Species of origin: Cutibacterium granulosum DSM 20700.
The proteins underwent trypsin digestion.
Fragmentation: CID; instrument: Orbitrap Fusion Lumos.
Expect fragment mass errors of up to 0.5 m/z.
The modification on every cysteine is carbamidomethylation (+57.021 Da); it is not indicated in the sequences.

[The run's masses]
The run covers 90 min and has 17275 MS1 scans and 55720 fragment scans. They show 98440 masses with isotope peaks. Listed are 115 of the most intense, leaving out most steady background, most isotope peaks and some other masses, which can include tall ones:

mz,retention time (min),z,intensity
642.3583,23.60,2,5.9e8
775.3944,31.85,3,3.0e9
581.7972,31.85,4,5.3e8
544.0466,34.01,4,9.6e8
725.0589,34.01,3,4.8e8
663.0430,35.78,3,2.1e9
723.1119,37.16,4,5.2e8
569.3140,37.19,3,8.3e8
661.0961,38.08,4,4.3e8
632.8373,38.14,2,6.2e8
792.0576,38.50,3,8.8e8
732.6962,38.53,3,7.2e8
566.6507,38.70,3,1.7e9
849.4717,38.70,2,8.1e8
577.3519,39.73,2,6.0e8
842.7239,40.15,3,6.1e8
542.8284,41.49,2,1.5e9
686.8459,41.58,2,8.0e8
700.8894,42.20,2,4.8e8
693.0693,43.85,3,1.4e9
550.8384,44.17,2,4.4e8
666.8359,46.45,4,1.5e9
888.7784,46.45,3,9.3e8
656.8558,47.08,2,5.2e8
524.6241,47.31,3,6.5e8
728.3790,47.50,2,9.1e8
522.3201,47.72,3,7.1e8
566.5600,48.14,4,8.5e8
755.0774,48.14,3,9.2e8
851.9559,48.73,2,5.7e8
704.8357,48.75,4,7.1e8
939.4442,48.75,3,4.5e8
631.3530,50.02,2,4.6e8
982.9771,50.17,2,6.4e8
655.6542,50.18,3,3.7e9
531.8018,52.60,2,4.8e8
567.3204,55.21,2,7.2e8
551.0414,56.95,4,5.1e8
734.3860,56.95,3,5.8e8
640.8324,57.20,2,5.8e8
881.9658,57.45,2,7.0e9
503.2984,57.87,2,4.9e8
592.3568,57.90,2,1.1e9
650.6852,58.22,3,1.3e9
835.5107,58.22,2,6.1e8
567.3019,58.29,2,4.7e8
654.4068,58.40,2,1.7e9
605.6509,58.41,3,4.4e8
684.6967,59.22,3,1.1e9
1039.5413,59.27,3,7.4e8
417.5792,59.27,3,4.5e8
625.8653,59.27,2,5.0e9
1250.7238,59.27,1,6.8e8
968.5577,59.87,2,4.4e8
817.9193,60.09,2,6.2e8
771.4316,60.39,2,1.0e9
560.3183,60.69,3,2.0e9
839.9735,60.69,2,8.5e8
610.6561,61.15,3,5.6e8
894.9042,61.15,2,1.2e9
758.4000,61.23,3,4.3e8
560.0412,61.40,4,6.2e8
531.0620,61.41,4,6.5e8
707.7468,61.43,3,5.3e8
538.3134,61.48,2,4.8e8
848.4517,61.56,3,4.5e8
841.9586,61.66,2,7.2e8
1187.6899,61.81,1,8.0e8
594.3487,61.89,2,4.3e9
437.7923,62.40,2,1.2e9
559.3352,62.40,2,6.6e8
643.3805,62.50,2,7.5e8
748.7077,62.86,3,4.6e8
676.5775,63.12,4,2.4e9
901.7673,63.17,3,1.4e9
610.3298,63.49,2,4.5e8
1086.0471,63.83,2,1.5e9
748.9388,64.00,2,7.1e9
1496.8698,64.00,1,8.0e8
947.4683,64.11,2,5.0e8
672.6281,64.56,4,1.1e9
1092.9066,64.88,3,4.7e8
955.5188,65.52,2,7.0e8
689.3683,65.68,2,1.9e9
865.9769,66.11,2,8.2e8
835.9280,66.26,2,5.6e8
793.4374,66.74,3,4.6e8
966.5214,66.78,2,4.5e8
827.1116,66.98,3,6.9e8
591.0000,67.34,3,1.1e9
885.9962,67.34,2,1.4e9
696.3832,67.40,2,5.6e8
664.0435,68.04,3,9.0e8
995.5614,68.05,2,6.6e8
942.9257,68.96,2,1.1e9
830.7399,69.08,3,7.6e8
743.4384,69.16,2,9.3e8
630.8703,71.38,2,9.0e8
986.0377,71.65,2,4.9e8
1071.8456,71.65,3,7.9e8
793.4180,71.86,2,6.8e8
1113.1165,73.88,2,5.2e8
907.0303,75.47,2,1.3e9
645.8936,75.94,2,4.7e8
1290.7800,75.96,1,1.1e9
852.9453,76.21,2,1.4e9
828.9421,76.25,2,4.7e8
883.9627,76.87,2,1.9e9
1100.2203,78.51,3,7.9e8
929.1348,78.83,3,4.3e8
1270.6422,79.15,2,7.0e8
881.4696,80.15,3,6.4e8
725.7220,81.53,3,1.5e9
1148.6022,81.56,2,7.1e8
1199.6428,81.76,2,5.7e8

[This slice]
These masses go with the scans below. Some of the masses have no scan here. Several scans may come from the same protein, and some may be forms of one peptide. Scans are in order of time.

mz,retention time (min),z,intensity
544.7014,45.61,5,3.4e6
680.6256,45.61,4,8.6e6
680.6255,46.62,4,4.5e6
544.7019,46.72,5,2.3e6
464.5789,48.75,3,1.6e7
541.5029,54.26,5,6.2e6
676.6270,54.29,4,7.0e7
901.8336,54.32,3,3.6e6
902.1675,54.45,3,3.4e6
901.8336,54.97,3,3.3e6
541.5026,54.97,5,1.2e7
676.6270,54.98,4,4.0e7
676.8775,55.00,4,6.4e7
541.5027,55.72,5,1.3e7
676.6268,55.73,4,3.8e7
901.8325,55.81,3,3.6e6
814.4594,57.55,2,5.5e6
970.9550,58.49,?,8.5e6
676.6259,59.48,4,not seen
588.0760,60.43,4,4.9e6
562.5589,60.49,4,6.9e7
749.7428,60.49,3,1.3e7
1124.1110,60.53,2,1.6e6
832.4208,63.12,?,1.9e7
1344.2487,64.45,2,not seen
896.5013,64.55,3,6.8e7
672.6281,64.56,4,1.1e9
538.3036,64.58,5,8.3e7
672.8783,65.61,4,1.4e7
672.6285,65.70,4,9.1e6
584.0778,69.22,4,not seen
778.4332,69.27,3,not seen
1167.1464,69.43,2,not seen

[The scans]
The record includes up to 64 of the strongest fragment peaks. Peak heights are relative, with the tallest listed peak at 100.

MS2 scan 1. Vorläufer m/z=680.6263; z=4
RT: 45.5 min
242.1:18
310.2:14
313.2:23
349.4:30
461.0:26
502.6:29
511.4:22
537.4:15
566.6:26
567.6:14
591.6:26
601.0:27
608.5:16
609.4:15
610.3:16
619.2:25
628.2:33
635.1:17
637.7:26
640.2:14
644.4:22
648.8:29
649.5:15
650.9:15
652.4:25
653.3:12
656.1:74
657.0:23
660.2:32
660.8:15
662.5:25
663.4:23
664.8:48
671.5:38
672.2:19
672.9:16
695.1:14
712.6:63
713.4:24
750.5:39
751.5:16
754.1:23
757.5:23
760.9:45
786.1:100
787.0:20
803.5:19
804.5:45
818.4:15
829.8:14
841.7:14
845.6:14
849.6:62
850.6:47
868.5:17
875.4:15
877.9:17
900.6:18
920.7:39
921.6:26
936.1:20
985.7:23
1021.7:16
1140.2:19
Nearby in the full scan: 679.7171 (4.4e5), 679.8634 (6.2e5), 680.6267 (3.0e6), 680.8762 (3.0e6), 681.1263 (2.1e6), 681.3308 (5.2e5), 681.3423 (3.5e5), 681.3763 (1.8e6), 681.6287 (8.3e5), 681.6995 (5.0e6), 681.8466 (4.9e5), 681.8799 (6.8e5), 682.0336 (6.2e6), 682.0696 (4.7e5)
Peptide matches:
#1 LQAKPVIVATQM(+15.99)LESM(+15.99)IHAPRPTR (confidence 99%)
From: Pyruvate kinase (L860_01990, A0A9X5LWA9)
Ions assigned: y6++ (349.4) | y10++ (591.6) | y11++ (656.1) | y12++ (712.6) | y13++ (786.1) | y15++ (900.6) | y15+++ (601.0) | y16++ (936.1) | y17++ (985.7) | y20++ (1140.2) | b2 (242.1) | b3 (313.2) | b7 (750.5) | b8 (849.6) | b9 (920.7) | b9++ (461.0) | b10 (1021.7) | b12++ (648.8) | y5-H2O (608.5) | b15-H2O++ (804.5) | b10++ or y4-H2O (511.4) | y20+++ or b14-H2O++ (760.9) | b7 isotope (751.5) | b9 isotope (921.6)

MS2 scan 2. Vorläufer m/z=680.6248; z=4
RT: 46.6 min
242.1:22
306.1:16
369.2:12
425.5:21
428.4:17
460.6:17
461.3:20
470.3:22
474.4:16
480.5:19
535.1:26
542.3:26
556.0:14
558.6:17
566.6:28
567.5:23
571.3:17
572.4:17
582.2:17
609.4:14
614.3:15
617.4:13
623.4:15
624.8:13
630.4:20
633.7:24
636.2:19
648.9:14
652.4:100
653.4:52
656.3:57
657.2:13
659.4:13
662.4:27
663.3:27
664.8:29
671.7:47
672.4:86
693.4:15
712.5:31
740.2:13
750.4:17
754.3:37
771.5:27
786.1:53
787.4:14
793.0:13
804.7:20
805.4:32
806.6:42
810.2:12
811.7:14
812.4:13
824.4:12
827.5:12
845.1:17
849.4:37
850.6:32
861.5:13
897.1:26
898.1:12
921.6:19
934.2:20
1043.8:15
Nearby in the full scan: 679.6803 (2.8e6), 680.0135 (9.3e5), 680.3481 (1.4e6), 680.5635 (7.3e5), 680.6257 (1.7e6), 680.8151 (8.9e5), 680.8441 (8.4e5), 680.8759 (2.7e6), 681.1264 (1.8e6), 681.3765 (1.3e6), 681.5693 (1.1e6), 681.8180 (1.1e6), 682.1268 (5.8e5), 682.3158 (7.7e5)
Same precursor as scan 1. Recurring here: scan 1's b2, b7, b12++, y12++ and y13++.
Peptide matches:
#1 LQAKPVIVATQM(+15.99)LESM(+15.99)IHAPRPTR (confidence 90%)
From: Pyruvate kinase (L860_01990, A0A9X5LWA9)
Ions assigned: y8++ (474.4) | y12++ (712.5) | y13++ (786.1) | b2 (242.1) | b7 (750.4) | b8++ (425.5) | b12++ (648.9) | y5-NH3 or a6 (609.4) | b8 or b23+++ (849.4)

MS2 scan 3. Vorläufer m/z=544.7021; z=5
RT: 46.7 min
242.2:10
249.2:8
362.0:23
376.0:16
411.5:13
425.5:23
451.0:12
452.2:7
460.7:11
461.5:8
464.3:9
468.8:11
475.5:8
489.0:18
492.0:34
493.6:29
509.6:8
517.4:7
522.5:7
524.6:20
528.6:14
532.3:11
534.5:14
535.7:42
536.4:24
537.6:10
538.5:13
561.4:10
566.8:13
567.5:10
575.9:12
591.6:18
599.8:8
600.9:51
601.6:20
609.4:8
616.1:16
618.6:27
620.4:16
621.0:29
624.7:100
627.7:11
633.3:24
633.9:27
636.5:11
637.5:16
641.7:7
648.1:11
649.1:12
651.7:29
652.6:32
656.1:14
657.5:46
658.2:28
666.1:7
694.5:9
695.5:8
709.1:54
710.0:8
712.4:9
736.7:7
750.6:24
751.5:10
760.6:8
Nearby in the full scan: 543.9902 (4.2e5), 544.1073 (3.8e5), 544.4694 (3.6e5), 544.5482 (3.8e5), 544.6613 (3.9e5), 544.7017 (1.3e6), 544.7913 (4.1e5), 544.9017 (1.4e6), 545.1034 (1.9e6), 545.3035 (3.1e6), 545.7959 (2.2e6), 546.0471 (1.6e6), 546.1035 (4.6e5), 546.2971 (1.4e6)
The same neutral mass as scan 1, in a different charge state. Shared peaks include scan 1's b2, b7, b12++, y12++ and y15+++.
Peptide matches:
#1 LQAKPVIVATQM(+15.99)LESM(+15.99)IHAPRPTR (confidence 99%)
From: Pyruvate kinase (L860_01990, A0A9X5LWA9)
Ions assigned: y12++ (712.4) | y15+++ (600.9) | y16+++ (624.7) | y17+++ (657.5) | b2 (242.2) | b5 (538.5) | b6 (637.5) | b7 (750.6) | b7++ (376.0) | b8++ (425.5) | b12++ (649.1) | b6-NH3 (620.4) | b7 isotope (751.5)

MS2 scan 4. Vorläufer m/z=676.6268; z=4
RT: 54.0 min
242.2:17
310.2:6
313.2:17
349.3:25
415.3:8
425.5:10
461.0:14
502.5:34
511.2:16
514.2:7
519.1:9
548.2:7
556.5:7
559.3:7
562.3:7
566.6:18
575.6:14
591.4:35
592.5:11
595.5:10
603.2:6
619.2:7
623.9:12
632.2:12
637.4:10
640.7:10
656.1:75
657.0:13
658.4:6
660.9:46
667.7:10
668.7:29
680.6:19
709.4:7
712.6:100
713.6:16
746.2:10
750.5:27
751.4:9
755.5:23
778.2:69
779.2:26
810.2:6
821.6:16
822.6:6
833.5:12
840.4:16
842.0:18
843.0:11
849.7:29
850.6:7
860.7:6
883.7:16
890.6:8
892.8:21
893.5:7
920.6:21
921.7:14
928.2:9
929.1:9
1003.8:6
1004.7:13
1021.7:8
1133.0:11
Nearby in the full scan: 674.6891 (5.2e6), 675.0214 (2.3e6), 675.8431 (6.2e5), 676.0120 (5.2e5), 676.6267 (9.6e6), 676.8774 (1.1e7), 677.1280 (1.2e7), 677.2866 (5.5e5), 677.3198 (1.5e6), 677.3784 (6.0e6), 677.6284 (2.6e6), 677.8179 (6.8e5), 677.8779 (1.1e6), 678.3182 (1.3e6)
Compared with scan 2, the neutral mass is about 15.99 Da lighter. The peaks in common include scan 2's b2, b7, b8++ and y12++. Moved by the same mass, divided by the ion's charge: that scan's b12++ to 640.7, y13++ to 778.2.
Peptide matches:
#1 LQAKPVIVATQMLESM(+15.99)IHAPRPTR (confidence 98%)
From: Pyruvate kinase (L860_01990, A0A9X5LWA9)
Ions assigned: y6++ (349.3) | y10++ (591.4) | y11++ (656.1) | y12++ (712.6) | y13++ (778.2) | y13+++ (519.1) | y14++ (842.0) | y15++ (892.8) | y15+++ (595.5) | y16++ (928.2) | b2 (242.2) | b3 (313.2) | b6 (637.4) | b7 (750.5) | b8 (849.7) | b8++ (425.5) | b9 (920.6) | b9++ (461.0) | b10 (1021.7) | b11++ (575.6) | b12++ (640.7) | b10-H2O++ (502.5) | y22+++ or a8 (821.6) | b7 isotope (751.4) | b8 isotope (850.6) | b9 isotope (921.7)

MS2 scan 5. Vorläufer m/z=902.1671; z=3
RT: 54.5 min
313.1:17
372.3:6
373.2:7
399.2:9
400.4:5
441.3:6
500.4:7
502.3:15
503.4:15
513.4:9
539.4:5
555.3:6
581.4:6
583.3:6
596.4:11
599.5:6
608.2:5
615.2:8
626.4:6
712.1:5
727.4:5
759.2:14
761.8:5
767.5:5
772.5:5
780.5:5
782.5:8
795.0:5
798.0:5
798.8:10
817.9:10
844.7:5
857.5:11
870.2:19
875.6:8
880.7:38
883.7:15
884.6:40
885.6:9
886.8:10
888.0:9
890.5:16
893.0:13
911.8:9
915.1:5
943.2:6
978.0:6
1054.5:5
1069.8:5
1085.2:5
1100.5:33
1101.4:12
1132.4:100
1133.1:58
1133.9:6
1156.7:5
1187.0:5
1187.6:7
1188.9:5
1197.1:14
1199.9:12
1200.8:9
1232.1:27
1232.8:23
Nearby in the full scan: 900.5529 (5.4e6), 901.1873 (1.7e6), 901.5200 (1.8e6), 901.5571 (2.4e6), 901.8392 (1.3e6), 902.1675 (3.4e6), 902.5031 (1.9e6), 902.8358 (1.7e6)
Peptide matches:
#1 LQAKPVIVATQ(+0.98)M(+15.99)LESMIHAPRPTR (confidence 45%)
#2 LQAKPVIVATQM(+15.99)LESMIHAPRPTR picked at isotope +1 (confidence 20%)
#3 LQAKPVIVATQ(+0.98)MLESM(+15.99)IHAPRPTR (confidence 15%)
From: Pyruvate kinase (L860_01990, A0A9X5LWA9), if the peptide is right
Ions assigned (top candidate): y3 (373.2) | y5 (626.4) | y10++ (583.3) | y15++ (893.0) | y17++ (978.0) | y20++ (1132.4) | y21++ (1197.1) | y22++ (1232.1) | b3 (313.1) | b4 (441.3)

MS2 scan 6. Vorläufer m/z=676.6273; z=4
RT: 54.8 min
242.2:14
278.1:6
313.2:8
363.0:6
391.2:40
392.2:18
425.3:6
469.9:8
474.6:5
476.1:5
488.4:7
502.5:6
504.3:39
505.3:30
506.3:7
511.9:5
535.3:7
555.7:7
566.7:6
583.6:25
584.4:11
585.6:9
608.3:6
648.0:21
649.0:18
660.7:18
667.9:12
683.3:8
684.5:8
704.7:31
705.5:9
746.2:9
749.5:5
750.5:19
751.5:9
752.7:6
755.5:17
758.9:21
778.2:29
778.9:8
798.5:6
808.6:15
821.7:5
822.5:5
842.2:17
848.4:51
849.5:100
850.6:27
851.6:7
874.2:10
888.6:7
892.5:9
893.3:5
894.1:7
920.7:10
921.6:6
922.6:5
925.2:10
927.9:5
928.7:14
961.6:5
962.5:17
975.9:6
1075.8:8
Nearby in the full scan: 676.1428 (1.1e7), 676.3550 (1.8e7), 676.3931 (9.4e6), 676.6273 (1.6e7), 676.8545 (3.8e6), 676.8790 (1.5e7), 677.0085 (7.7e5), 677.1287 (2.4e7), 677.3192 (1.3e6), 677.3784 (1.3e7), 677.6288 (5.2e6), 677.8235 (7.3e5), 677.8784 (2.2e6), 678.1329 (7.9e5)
Same precursor as scan 4. A modification may sit on another residue here, which would move the fragments between the two sites. The peaks in common include that scan's b2, b3, b7, b8, b8++, b9, y14++ and y16++.
Peptide matches:
#1 LQAKPVIVATQM(+15.99)LESMIHAPRPTR (confidence 99%)
From: Pyruvate kinase (L860_01990, A0A9X5LWA9)
Ions assigned: y10++ (583.6) | y11++ (648.0) | y12++ (704.7) | y14++ (842.2) | y16++ (927.9) | b2 (242.2) | b3 (313.2) | b7 (750.5) | b8 (849.5) | b8++ (425.3) | b9 (920.7) | y5-H2O (608.3) | y13++ or b21+++ (778.2) | y15++ or a9 (892.5) | b7 isotope (751.5) | b8 isotope (850.6) | b9 isotope (921.6)

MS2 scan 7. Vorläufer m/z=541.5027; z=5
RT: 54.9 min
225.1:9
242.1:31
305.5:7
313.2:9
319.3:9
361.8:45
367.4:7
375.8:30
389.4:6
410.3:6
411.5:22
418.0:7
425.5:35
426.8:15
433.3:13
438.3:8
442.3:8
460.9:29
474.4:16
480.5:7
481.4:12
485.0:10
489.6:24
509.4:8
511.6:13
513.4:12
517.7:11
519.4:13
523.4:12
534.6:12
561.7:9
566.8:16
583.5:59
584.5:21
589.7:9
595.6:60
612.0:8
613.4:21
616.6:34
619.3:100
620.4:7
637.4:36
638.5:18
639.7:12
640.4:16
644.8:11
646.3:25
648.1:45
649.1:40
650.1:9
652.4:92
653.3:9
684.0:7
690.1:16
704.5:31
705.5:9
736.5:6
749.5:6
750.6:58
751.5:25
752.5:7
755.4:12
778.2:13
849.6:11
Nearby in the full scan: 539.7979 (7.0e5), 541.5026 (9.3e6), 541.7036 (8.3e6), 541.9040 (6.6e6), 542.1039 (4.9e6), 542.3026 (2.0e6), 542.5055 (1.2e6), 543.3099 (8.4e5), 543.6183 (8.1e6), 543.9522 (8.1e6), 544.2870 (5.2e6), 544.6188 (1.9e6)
The same neutral mass as scan 4, at another charge. A modification may sit on another residue here, which would move the fragments between the two sites. The peaks in common include that scan's b2, b3, b6, b7, b8, b8++, b9++ and y15+++.
Peptide matches:
#1 LQAKPVIVATQM(+15.99)LESMIHAPRPTR (confidence 99%)
From: Pyruvate kinase (L860_01990, A0A9X5LWA9)
Ions assigned: y7++ (418.0) | y8++ (474.4) | y10++ (583.5) | y11++ (648.1) | y12++ (704.5) | y15+++ (595.6) | y17+++ (652.4) | b2 (242.1) | b3 (313.2) | b6 (637.4) | b6++ (319.3) | b7 (750.6) | b7++ (375.8) | b8 (849.6) | b8++ (425.5) | b9++ (460.9) | b10++ (511.6) | b2-NH3 (225.1) | y16+++ or b6-H2O (619.3) | b6 isotope (638.5) | b7 isotope (751.5)

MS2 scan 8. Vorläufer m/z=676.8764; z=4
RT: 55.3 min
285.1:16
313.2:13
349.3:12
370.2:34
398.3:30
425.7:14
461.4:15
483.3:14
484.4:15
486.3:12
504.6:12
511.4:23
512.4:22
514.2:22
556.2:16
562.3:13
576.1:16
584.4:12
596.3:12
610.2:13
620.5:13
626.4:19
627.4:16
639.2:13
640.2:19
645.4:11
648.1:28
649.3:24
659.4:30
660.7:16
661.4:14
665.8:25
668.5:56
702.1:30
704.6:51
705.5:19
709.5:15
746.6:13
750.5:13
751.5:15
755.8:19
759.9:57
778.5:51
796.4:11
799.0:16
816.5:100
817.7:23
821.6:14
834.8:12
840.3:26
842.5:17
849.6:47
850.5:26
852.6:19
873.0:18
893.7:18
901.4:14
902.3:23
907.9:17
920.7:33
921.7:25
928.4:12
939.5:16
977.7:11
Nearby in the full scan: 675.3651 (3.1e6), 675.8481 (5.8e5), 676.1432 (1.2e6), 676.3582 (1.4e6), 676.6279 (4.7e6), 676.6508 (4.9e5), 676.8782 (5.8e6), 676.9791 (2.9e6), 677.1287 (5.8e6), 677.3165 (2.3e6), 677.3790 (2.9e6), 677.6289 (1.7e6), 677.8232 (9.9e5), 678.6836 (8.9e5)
Peptide matches:
#1 LQAKPVIVATQM(+15.99)LESMIHAPRPTR picked at isotope +1 (confidence 70%)
#2 LQAKPVIVATQ(+0.98)M(+15.99)LESMIHAPRPTR (confidence 10%)
From: Pyruvate kinase (L860_01990, A0A9X5LWA9), if the peptide is right
Ions assigned (top candidate): y5 (626.4) | y12++ (704.6) | y17++ (977.7) | b3 (313.2) | b7 (750.5) | b8 (849.6) | b9 (920.7) | a3 (285.1) | b10++ or y4-H2O (511.4) | b8 isotope (850.5)

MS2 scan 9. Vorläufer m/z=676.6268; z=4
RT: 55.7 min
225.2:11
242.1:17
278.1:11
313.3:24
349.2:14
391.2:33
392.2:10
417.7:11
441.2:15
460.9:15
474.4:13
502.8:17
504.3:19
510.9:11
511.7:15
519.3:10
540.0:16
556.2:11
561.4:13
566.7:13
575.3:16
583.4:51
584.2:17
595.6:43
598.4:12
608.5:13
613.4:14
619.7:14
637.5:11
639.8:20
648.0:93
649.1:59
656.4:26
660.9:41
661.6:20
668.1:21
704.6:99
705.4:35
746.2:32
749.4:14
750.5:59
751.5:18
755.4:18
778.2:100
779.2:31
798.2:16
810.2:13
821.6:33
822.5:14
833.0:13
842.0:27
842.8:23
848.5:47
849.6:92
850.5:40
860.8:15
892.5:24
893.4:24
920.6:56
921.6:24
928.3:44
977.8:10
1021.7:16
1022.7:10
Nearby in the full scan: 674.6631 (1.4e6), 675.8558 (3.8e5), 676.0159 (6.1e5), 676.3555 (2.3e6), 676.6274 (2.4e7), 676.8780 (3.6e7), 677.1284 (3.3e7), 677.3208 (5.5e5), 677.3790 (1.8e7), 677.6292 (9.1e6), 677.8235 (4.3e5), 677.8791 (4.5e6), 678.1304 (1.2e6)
The same precursor as scan 4, but 2 min later. A modification may sit on another residue here, which would move the fragments between the two sites. Shared peaks include that scan's b9++, b10, y13++, y13+++, y14++, y15++, y15+++ and y16++.
Peptide matches:
#1 LQAKPVIVATQM(+15.99)LESMIHAPRPTR (confidence 99%)
From: Pyruvate kinase (L860_01990, A0A9X5LWA9)
Ions assigned: y8++ (474.4) | y9++ (540.0) | y10++ (583.4) | y11++ (648.0) | y12++ (704.6) | y13++ (778.2) | y13+++ (519.3) | y14++ (842.0) | y15++ (892.5) | y15+++ (595.6) | y16++ (928.3) | y17++ (977.8) | y20+++ (755.4) | b2 (242.1) | b3 (313.3) | b4 (441.2) | b6 (637.5) | b7 (750.5) | b8 (849.6) | b9 (920.6) | b9++ (460.9) | b10 (1021.7) | b2-NH3 (225.2) | y22+++ or a8 (821.6) | b7 isotope (751.5) | b8 isotope (850.5) | b9 isotope (921.6) | b10 isotope (1022.7)

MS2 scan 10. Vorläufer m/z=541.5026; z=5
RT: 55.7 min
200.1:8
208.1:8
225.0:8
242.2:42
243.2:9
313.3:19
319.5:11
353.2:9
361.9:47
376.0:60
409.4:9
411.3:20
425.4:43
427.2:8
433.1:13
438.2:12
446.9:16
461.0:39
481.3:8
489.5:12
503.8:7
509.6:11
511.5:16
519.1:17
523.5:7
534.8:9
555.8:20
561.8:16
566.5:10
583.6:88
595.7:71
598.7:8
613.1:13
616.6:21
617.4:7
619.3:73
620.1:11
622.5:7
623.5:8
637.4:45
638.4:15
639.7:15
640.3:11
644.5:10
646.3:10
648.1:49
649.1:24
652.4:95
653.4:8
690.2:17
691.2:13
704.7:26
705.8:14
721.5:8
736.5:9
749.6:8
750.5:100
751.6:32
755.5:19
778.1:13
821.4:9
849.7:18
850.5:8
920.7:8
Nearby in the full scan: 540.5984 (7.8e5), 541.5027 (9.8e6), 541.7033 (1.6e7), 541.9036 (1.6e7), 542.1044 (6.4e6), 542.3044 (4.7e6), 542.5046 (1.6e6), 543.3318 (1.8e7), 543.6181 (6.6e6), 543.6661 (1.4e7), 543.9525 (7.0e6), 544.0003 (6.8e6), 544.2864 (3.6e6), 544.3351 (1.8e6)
The same precursor as scan 7. The peaks in common include scan 7's b8++, b9++, b10++, y10++, y11++, y12++, y15+++ and y17+++.
Peptide matches:
#1 LQAKPVIVATQM(+15.99)LESMIHAPRPTR (confidence 99%)
From: Pyruvate kinase (L860_01990, A0A9X5LWA9)
Ions assigned: y10++ (583.6) | y11++ (648.1) | y12++ (704.7) | y15+++ (595.7) | y17+++ (652.4) | b2 (242.2) | b3 (313.3) | b6 (637.4) | b6++ (319.5) | b7 (750.5) | b7++ (376.0) | b8 (849.7) | b8++ (425.4) | b9 (920.7) | b9++ (461.0) | b10++ (511.5) | y16+++ or b6-H2O (619.3) | y13++ or b21+++ (778.1) | b6 isotope (638.4) | b7 isotope (751.6) | b8 isotope (850.5)

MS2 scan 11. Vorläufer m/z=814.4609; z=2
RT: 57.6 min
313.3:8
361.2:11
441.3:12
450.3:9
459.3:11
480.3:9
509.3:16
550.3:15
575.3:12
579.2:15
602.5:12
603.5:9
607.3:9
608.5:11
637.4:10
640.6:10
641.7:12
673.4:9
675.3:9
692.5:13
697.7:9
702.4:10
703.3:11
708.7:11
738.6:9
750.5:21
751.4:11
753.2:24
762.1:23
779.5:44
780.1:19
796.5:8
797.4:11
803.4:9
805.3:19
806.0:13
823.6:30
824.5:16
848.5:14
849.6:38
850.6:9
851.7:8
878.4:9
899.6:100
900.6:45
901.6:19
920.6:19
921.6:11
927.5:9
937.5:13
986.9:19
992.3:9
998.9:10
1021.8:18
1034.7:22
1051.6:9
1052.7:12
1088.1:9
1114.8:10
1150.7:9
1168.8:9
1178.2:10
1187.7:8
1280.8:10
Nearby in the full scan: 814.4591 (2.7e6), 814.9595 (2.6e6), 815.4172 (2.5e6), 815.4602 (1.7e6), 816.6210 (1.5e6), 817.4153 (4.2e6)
Against scan 10, this peptide measures about 1075.57 Da lighter. The peaks in common include that scan's b3, b6, b7, b8 and b9.
Peptide matches:
#1 LQAKPVIVATQMLES (confidence 99%)
From: Pyruvate kinase (L860_01990, A0A9X5LWA9)
Ions assigned: y5 (607.3) | y7 (779.5) | y8 (878.4) | y11 (1187.7) | b3 (313.3) | b4 (441.3) | b6 (637.4) | b7 (750.5) | b8 (849.6) | b9 (920.6) | b10 (1021.8) | b12 (1280.8) | b7 isotope (751.4) | b8 isotope (850.6) | b9 isotope (921.6)

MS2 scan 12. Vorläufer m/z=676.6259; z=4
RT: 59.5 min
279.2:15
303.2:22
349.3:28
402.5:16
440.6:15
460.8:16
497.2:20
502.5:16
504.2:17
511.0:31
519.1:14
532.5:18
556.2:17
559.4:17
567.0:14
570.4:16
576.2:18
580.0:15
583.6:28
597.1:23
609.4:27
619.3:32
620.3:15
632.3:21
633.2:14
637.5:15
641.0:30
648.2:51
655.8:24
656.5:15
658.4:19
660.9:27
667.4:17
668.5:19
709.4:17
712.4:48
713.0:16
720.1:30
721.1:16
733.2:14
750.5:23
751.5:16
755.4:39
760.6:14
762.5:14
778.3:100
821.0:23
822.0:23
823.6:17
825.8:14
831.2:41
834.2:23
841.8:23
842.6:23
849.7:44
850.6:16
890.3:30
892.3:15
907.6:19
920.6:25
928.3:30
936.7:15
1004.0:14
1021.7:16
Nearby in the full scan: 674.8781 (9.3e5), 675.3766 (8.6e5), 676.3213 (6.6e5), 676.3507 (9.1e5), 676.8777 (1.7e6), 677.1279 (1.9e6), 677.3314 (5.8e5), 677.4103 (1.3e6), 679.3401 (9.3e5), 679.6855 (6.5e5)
The same neutral mass as scan 10, in a different charge state, but 4 min later. A modification may sit on another residue here, which would move the fragments between the two sites. Shared peaks include scan 10's b6, b7, b8 and b9.
Peptide matches:
#1 LQAKPVIVATQMLESM(+15.99)IHAPRPTR (confidence 95%)
From: Pyruvate kinase (L860_01990, A0A9X5LWA9)
Ions assigned: y12++ (712.4) | y13++ (778.3) | y16++ (928.3) | y16+++ (619.3) | y20+++ (755.4) | b6 (637.5) | b7 (750.5) | b8 (849.7) | b9 (920.6) | b10 (1021.7) | b12++ (641.0) | b18++ (1004.0) | y5-NH3 or a6 (609.4) | b8 isotope (850.6)

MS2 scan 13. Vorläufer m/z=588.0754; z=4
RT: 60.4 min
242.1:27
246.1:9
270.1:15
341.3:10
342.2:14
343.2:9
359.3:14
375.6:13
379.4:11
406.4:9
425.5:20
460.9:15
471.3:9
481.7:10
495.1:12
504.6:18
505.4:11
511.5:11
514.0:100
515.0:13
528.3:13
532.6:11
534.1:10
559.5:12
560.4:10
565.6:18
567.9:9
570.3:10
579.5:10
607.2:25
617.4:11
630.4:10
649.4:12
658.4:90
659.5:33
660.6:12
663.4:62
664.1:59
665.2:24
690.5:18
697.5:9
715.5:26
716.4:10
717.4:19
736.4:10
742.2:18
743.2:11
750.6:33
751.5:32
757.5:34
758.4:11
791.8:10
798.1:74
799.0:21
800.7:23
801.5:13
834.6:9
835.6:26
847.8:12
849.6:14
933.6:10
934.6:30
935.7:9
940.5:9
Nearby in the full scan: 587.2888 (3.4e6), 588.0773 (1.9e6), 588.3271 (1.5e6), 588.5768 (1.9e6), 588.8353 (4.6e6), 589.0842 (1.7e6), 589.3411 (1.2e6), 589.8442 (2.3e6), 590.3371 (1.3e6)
Relative to scan 10, this peptide measures about 354.20 Da lighter. Recurring here: that scan's b2, b8, b8++, b9++ and b10++.
Peptide matches:
#1 LQAKPVIVATQM(+15.99)LESMIHAPR (confidence 75%)
#2 LQAKPVIVATQMLESM(+15.99)IHAPR (confidence 25%)
From: Pyruvate kinase (L860_01990, A0A9X5LWA9)
Ions assigned (top candidate): y8 (940.5) | y12++ (715.5) | y14++ (800.7) | b2 (242.1) | b8 (849.6) | b8++ (425.5) | b9++ (460.9) | b10++ (511.5) | b7 or y13++ (750.6)

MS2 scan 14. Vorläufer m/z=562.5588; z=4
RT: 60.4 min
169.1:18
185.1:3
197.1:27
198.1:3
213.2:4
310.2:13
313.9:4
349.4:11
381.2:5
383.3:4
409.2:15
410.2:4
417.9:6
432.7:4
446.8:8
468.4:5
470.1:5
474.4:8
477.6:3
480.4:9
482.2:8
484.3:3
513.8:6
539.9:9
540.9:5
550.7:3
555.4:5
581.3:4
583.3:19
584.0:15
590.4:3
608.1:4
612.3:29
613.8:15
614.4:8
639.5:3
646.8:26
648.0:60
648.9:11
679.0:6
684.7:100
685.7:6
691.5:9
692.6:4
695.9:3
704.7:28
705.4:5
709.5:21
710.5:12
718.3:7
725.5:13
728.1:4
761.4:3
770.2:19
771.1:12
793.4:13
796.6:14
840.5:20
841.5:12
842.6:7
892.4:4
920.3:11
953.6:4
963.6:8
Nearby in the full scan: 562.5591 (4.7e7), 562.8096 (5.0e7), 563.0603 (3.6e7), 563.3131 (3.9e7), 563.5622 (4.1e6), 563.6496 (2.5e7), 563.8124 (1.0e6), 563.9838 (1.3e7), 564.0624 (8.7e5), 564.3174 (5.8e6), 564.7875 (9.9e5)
Relative to scan 10, the neutral mass is about 456.27 Da lighter. Recurring here: scan 10's y10++, y11++ and y12++.
Peptide matches:
#1 PVIVATQMLESMIHAPRPTR (confidence 99%)
From: Pyruvate kinase (L860_01990, A0A9X5LWA9)
Ions assigned: y6++ (349.4) | y7++ (417.9) | y8++ (474.4) | y9++ (539.9) | y10++ (583.3) | y11++ (648.0) | y12++ (704.7) | y13++ (770.2) | y16++ (920.3) | y16+++ (613.8) | y17+++ (646.8) | y18+++ (684.7) | b2 (197.1) | b3 (310.2) | b4 (409.2) | b5 (480.4) | b6 (581.3) | b7 (709.5) | b8 (840.5) | b9 (953.6) | b7-H2O (691.5) | a2 (169.1) | b4 isotope (410.2) | b7-H2O isotope (692.6) | b7 isotope (710.5) | b8 isotope (841.5)

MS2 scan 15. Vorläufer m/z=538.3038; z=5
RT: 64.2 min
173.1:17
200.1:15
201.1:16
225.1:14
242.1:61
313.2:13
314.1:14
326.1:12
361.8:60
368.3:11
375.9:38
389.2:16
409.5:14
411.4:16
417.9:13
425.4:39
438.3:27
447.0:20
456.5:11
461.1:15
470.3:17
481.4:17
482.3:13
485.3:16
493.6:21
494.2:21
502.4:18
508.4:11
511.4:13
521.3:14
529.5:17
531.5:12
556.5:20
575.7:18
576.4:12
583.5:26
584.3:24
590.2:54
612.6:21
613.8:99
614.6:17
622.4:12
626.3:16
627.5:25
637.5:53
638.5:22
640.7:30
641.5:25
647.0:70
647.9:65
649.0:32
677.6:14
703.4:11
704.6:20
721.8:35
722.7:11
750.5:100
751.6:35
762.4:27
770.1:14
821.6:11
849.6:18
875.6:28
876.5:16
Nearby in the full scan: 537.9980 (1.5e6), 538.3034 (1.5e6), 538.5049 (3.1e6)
Against scan 12, this peptide measures about 15.99 Da lighter. Recurring here: that scan's b6, b7 and b8. Shifted by that mass, divided by the ion's charge: scan 12's y12++ to 704.6, y13++ to 770.1, y16+++ to 613.8.
Peptide matches:
#1 LQAKPVIVATQMLESMIHAPRPTR (confidence 99%)
From: Pyruvate kinase (L860_01990, A0A9X5LWA9)
Ions assigned: y5 (626.3) | y10++ (583.5) | y12++ (704.6) | y13++ (770.1) | y15+++ (590.2) | y16+++ (613.8) | y17+++ (647.0) | b2 (242.1) | b3 (313.2) | b6 (637.5) | b7 (750.5) | b7++ (375.9) | b8 (849.6) | b8++ (425.4) | b9++ (461.1) | b2-NH3 (225.1) | b5-NH3 (521.3) | b10++ or y4-H2O (511.4) | b6 isotope (638.5) | b7 isotope (751.6)

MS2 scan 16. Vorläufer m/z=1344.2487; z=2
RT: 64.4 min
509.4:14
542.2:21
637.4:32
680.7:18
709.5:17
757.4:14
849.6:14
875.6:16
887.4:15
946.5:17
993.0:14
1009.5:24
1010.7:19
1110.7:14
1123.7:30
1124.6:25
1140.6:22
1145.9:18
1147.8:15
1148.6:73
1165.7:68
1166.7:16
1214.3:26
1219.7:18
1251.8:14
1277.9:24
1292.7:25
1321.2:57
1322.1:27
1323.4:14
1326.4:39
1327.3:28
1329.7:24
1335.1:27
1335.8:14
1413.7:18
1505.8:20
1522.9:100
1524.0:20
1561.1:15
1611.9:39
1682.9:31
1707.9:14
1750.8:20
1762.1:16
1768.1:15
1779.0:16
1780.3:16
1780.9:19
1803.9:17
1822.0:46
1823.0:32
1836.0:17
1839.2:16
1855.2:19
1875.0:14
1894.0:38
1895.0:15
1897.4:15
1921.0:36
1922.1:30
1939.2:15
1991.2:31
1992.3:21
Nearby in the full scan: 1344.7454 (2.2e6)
Against scan 11, this peptide measures about 1059.58 Da heavier. Recurring here: scan 11's b6 and b8. Moved by the same mass: scan 11's y7 to 1839.2 (y16 here).
Peptide matches:
#1 LQAKPVIVATQMLESMIHAPRPTR (confidence 90%)
From: Pyruvate kinase (L860_01990, A0A9X5LWA9)
Ions assigned: y10 (1165.7) | y15 (1768.1) | y16 (1839.2) | b6 (637.4) | b8 (849.6) | b14 (1522.9) | b18 (1991.2) | y10-NH3 (1148.6) | y16-NH3 (1822.0) | b14-NH3 (1505.8) | b17-H2O (1836.0) | p-H2O++ (1335.1) | y10 isotope (1166.7) | b14 isotope (1524.0) | y16-NH3 isotope (1823.0) | b18 isotope (1992.3)

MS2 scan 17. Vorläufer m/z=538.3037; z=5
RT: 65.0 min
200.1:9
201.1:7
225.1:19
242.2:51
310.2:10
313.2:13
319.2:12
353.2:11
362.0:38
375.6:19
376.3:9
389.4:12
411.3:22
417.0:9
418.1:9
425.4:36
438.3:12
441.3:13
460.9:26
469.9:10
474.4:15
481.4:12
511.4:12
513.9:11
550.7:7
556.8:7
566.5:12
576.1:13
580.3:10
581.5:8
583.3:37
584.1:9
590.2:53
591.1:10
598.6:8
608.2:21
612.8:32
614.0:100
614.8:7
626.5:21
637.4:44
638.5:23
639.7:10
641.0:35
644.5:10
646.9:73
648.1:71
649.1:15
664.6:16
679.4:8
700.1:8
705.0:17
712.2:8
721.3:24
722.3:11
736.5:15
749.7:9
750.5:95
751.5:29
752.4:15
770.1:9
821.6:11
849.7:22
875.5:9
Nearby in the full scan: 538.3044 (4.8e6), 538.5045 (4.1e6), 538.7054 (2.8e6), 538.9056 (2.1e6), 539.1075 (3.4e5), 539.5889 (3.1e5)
Same precursor as scan 15. Shared peaks include scan 15's b8++, b9++, y5, y10++, y13++, y15+++, y16+++ and y17+++.
Peptide matches:
#1 LQAKPVIVATQMLESMIHAPRPTR (confidence 99%)
From: Pyruvate kinase (L860_01990, A0A9X5LWA9)
Ions assigned: y5 (626.5) | y10++ (583.3) | y13++ (770.1) | y15+++ (590.2) | y16+++ (614.0) | y17+++ (646.9) | b2 (242.2) | b3 (313.2) | b4 (441.3) | b6 (637.4) | b6++ (319.2) | b7 (750.5) | b8++ (425.4) | b9++ (460.9) | b12++ (641.0) | y6-H2O (679.4) | a8 (821.6) | b10++ or y4-H2O (511.4) | b6 isotope (638.5) | b7 isotope (751.5)

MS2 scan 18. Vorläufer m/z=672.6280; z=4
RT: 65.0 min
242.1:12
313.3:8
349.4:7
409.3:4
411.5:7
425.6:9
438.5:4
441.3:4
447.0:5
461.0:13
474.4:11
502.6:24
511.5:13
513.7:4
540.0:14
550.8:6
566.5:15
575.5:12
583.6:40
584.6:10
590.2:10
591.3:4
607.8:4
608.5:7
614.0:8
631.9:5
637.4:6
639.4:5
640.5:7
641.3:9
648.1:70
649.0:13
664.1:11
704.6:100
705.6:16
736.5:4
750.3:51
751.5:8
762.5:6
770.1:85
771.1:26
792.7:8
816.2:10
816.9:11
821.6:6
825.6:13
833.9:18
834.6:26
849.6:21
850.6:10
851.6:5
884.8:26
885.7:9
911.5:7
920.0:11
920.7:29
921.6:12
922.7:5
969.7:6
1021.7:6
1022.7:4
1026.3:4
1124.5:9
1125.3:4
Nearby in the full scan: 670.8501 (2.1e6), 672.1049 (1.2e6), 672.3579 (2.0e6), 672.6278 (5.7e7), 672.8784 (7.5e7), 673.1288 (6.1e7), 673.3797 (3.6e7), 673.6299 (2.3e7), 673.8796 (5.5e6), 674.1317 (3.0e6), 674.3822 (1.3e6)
Same neutral mass as scan 15, at another charge. Shared peaks include scan 15's b8, b8++, b9++, y10++, y12++, y13++, y15+++ and y16+++.
Peptide matches:
#1 LQAKPVIVATQMLESMIHAPRPTR (confidence 99%)
From: Pyruvate kinase (L860_01990, A0A9X5LWA9)
Ions assigned: y6++ (349.4) | y7 (834.6) | y8++ (474.4) | y9++ (540.0) | y10++ (583.6) | y11++ (648.1) | y12++ (704.6) | y13++ (770.1) | y14++ (833.9) | y15++ (884.8) | y15+++ (590.2) | y16++ (920.0) | y16+++ (614.0) | y17++ (969.7) | y18++ (1026.3) | y20++ (1124.5) | b2 (242.1) | b3 (313.3) | b4 (441.3) | b6 (637.4) | b8 (849.6) | b8++ (425.6) | b9 (920.7) | b9++ (461.0) | b10 (1021.7) | b10++ (511.5) | b11++ (575.5) | y5-H2O (608.5) | a8 (821.6) | b8 isotope (850.6) | b9 isotope (921.6) | b10 isotope (1022.7)

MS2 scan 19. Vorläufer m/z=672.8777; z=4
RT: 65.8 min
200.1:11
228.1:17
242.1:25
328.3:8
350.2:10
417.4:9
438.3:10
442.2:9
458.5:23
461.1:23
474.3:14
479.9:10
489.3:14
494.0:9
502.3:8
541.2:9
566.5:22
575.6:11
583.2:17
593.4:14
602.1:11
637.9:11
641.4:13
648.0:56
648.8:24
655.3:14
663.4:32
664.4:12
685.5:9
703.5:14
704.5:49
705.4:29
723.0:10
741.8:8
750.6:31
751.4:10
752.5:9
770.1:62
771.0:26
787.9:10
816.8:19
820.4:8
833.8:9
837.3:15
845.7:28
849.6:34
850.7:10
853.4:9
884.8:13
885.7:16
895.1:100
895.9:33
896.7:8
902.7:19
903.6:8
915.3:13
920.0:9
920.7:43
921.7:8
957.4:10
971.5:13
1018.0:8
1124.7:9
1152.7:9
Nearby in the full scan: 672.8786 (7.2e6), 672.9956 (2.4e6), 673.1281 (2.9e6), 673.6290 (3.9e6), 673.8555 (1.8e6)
Peptide matches:
#1 LQAKPVIVATQMLESMIHAPRPTR picked at isotope +1 (confidence 80%)
#2 LQ(+0.98)AKPVIVATQMLESMIHAPRPTR (confidence 5%)
From: Pyruvate kinase (L860_01990, A0A9X5LWA9)
Ions assigned (top candidate): y8++ (474.3) | y11++ (648.0) | y12++ (704.5) | y13++ (770.1) | y15++ (884.8) | y16++ (920.0) | b2 (242.1) | b7 (750.6) | b8 (849.6) | b9 (920.7) | b9++ (461.1) | b11++ (575.6) | y18-NH3++ (1018.0) | b9-H2O (902.7) | b8 isotope (850.7) | b9 isotope (921.7)

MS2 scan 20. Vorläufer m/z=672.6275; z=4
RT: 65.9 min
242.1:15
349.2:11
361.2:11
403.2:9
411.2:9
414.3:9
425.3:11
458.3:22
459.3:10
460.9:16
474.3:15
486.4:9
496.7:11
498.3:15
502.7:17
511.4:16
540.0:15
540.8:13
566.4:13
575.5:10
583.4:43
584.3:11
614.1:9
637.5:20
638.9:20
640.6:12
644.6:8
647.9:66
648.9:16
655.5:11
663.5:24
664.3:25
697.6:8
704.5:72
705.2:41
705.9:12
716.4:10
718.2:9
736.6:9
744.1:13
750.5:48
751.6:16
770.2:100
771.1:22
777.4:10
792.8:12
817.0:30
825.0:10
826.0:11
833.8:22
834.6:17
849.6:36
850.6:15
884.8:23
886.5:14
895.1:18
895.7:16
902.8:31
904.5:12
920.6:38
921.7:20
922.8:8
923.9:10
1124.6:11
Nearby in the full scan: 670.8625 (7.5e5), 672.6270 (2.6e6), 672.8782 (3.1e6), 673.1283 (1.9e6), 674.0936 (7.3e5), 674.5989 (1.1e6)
The same neutral mass as scan 17, at another charge. Recurring here: that scan's b2, b6, b7, b8++, b9++, y10++ and y13++.
Peptide matches:
#1 LQAKPVIVATQMLESMIHAPRPTR (confidence 99%)
From: Pyruvate kinase (L860_01990, A0A9X5LWA9)
Ions assigned: y6++ (349.2) | y7 (834.6) | y9++ (540.0) | y10++ (583.4) | y11++ (647.9) | y12++ (704.5) | y13++ (770.2) | y15++ (884.8) | b2 (242.1) | b6 (637.5) | b7 (750.5) | b8 (849.6) | b8++ (425.3) | b9++ (460.9) | b11++ (575.5) | y4-H2O or b10++ (511.4) | b13++ or y6 (697.6) | b7 isotope (751.6) | b8 isotope (850.6)

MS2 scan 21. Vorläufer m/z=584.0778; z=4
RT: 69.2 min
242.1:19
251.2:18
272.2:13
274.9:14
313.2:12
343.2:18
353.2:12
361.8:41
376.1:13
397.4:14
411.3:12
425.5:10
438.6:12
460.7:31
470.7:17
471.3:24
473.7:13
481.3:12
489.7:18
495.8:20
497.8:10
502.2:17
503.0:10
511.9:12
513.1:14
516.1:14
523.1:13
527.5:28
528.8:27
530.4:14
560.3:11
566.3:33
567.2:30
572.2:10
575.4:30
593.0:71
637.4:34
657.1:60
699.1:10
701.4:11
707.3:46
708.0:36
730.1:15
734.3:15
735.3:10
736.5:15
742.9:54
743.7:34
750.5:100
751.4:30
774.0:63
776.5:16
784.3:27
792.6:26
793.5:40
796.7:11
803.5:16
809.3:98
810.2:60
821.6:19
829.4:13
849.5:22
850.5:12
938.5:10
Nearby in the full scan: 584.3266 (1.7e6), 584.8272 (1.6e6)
Compared with scan 20, this peptide measures about 354.20 Da lighter. The peaks in common include scan 20's b2, b6, b7, b8, b8++ and b9++. Shifted by that mass, divided by the ion's charge: that scan's y12++ to 527.5 (y9++ here), y13++ to 593.0 (y10++ here), y15++ to 707.3 (y12++ here).
Peptide matches:
#1 LQAKPVIVATQMLESMIHAPR (confidence 99%)
From: Pyruvate kinase (L860_01990, A0A9X5LWA9)
Ions assigned: y2 (272.2) | y3 (343.2) | y9++ (527.5) | y10++ (593.0) | y11++ (657.1) | y12++ (707.3) | y13++ (742.9) | y14++ (792.6) | b2 (242.1) | b3 (313.2) | b6 (637.4) | b7 (750.5) | b8 (849.5) | b8++ (425.5) | b9++ (460.7) | y15+++ or b11-H2O++ (566.3) | b7 isotope (751.4) | b8 isotope (850.5)

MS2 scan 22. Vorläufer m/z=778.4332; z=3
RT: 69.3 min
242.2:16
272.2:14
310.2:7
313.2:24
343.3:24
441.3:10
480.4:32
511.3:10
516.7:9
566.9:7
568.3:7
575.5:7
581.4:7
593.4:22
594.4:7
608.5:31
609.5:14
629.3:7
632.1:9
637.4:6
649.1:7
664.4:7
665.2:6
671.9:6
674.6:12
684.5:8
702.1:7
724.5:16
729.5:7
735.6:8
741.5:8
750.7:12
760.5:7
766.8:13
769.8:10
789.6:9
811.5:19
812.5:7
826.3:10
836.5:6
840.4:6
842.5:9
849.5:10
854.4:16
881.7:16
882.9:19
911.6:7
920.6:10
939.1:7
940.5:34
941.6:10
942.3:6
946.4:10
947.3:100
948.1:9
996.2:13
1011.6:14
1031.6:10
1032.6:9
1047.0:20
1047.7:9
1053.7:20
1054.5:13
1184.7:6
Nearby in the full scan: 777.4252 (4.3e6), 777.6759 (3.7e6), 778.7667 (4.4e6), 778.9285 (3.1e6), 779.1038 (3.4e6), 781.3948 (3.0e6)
The same neutral mass as scan 21, at another charge and at about the same time. Recurring here: scan 21's b2, b3, b6, b7, y2 and y3.
Peptide matches:
#1 LQAKPVIVATQMLESMIHAPR (confidence 99%)
From: Pyruvate kinase (L860_01990, A0A9X5LWA9)
Ions assigned: y2 (272.2) | y3 (343.3) | y4 (480.4) | y5 (593.4) | y6 (724.5) | y7 (811.5) | y8 (940.5) | y9 (1053.7) | y10 (1184.7) | y17++ (947.3) | y18+++ (674.6) | y19++ (1047.0) | b2 (242.2) | b3 (313.2) | b4 (441.3) | b6 (637.4) | b7 (750.7) | b9 (920.6) | b10++ (511.3) | b18++ (996.2) | b19++ (1031.6) | b12-H2O++ or y17+++ (632.1) | y5 isotope (594.4) | y7 isotope (812.5) | y8 isotope (941.6) | y9 isotope (1054.5)

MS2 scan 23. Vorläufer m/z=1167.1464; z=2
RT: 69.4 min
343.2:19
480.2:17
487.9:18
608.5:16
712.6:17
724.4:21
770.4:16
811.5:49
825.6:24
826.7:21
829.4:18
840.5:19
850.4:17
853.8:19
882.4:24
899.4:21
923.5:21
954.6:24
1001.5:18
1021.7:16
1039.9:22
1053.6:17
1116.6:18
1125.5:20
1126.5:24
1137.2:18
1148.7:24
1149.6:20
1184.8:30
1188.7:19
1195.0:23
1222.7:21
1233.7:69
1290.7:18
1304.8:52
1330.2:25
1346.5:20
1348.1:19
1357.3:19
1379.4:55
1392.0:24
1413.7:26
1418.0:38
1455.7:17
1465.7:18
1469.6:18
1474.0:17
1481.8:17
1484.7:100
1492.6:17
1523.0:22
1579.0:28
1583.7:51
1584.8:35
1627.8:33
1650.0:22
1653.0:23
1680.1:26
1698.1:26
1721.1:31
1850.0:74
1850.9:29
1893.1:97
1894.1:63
The same neutral mass as scan 22, at another charge and at about the same time. Shared peaks include scan 22's y3, y4, y6, y7, y9 and y10.
Peptide matches:
#1 LQAKPVIVATQMLESMIHAPR (confidence 99%)
From: Pyruvate kinase (L860_01990, A0A9X5LWA9)
Ions assigned: y3 (343.2) | y4 (480.2) | y6 (724.4) | y7 (811.5) | y9 (1053.6) | y10 (1184.8) | y12 (1413.7) | y13 (1484.7) | y14 (1583.7) | y17 (1893.1) | b10 (1021.7) | b14 (1523.0) | y8-NH3 (923.5) | y14 isotope (1584.8) | y17 isotope (1894.1)

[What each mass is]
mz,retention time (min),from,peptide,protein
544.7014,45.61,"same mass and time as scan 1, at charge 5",LQAKPVIVATQM(+15.99)LESM(+15.99)IHAPRPTR,Pyruvate kinase (A0A9X5LWA9)
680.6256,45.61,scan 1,LQAKPVIVATQM(+15.99)LESM(+15.99)IHAPRPTR,Pyruvate kinase (A0A9X5LWA9)
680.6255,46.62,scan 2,LQAKPVIVATQM(+15.99)LESM(+15.99)IHAPRPTR,Pyruvate kinase (A0A9X5LWA9)
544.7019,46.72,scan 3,LQAKPVIVATQM(+15.99)LESM(+15.99)IHAPRPTR,Pyruvate kinase (A0A9X5LWA9)
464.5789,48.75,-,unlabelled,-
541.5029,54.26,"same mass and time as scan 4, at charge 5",LQAKPVIVATQMLESM(+15.99)IHAPRPTR,Pyruvate kinase (A0A9X5LWA9)
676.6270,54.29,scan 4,LQAKPVIVATQMLESM(+15.99)IHAPRPTR,Pyruvate kinase (A0A9X5LWA9)
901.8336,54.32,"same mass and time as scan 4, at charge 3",LQAKPVIVATQMLESM(+15.99)IHAPRPTR,Pyruvate kinase (A0A9X5LWA9)
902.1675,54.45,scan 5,LQAKPVIVATQ(+0.98)M(+15.99)LESMIHAPRPTR (only a guess),"Pyruvate kinase (A0A9X5LWA9), if the peptide is right"
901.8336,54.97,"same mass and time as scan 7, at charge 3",LQAKPVIVATQM(+15.99)LESMIHAPRPTR,Pyruvate kinase (A0A9X5LWA9)
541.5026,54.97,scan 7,LQAKPVIVATQM(+15.99)LESMIHAPRPTR,Pyruvate kinase (A0A9X5LWA9)
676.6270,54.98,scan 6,LQAKPVIVATQM(+15.99)LESMIHAPRPTR,Pyruvate kinase (A0A9X5LWA9)
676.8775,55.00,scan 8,LQAKPVIVATQM(+15.99)LESMIHAPRPTR picked at isotope +1 (uncertain),"Pyruvate kinase (A0A9X5LWA9), if the peptide is right"
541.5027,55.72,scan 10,LQAKPVIVATQM(+15.99)LESMIHAPRPTR,Pyruvate kinase (A0A9X5LWA9)
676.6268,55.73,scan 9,LQAKPVIVATQM(+15.99)LESMIHAPRPTR,Pyruvate kinase (A0A9X5LWA9)
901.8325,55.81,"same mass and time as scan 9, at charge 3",LQAKPVIVATQM(+15.99)LESMIHAPRPTR,Pyruvate kinase (A0A9X5LWA9)
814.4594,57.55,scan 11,LQAKPVIVATQMLES,Pyruvate kinase (A0A9X5LWA9)
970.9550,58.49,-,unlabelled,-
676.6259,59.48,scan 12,LQAKPVIVATQMLESM(+15.99)IHAPRPTR,Pyruvate kinase (A0A9X5LWA9)
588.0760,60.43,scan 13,LQAKPVIVATQM(+15.99)LESMIHAPR (site uncertain),Pyruvate kinase (A0A9X5LWA9)
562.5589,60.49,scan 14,PVIVATQMLESMIHAPRPTR,Pyruvate kinase (A0A9X5LWA9)
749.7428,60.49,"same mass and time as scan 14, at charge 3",PVIVATQMLESMIHAPRPTR,Pyruvate kinase (A0A9X5LWA9)
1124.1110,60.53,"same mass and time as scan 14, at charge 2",PVIVATQMLESMIHAPRPTR,Pyruvate kinase (A0A9X5LWA9)
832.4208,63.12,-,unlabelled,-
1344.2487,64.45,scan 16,LQAKPVIVATQMLESMIHAPRPTR,Pyruvate kinase (A0A9X5LWA9)
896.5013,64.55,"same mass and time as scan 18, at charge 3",LQAKPVIVATQMLESMIHAPRPTR,Pyruvate kinase (A0A9X5LWA9)
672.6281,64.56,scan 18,LQAKPVIVATQMLESMIHAPRPTR,Pyruvate kinase (A0A9X5LWA9)
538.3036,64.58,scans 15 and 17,LQAKPVIVATQMLESMIHAPRPTR,Pyruvate kinase (A0A9X5LWA9)
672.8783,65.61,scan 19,LQAKPVIVATQMLESMIHAPRPTR picked at isotope +1 (modification uncertain),Pyruvate kinase (A0A9X5LWA9)
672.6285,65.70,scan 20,LQAKPVIVATQMLESMIHAPRPTR,Pyruvate kinase (A0A9X5LWA9)
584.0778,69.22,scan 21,LQAKPVIVATQMLESMIHAPR,Pyruvate kinase (A0A9X5LWA9)
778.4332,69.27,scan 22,LQAKPVIVATQMLESMIHAPR,Pyruvate kinase (A0A9X5LWA9)
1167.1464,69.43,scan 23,LQAKPVIVATQMLESMIHAPR,Pyruvate kinase (A0A9X5LWA9)

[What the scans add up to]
- Scans 1, 2, 3, 4, 6, 7, 9, 10, 11, 12, 13, 14, 15, 16, 17, 18, 19, 20, 21, 22 and 23: 4 peptides of Pyruvate kinase (L860_01990, A0A9X5LWA9). These scans cover residues 253-276 of its 458 residues. Scans 5 and 8 may belong here too.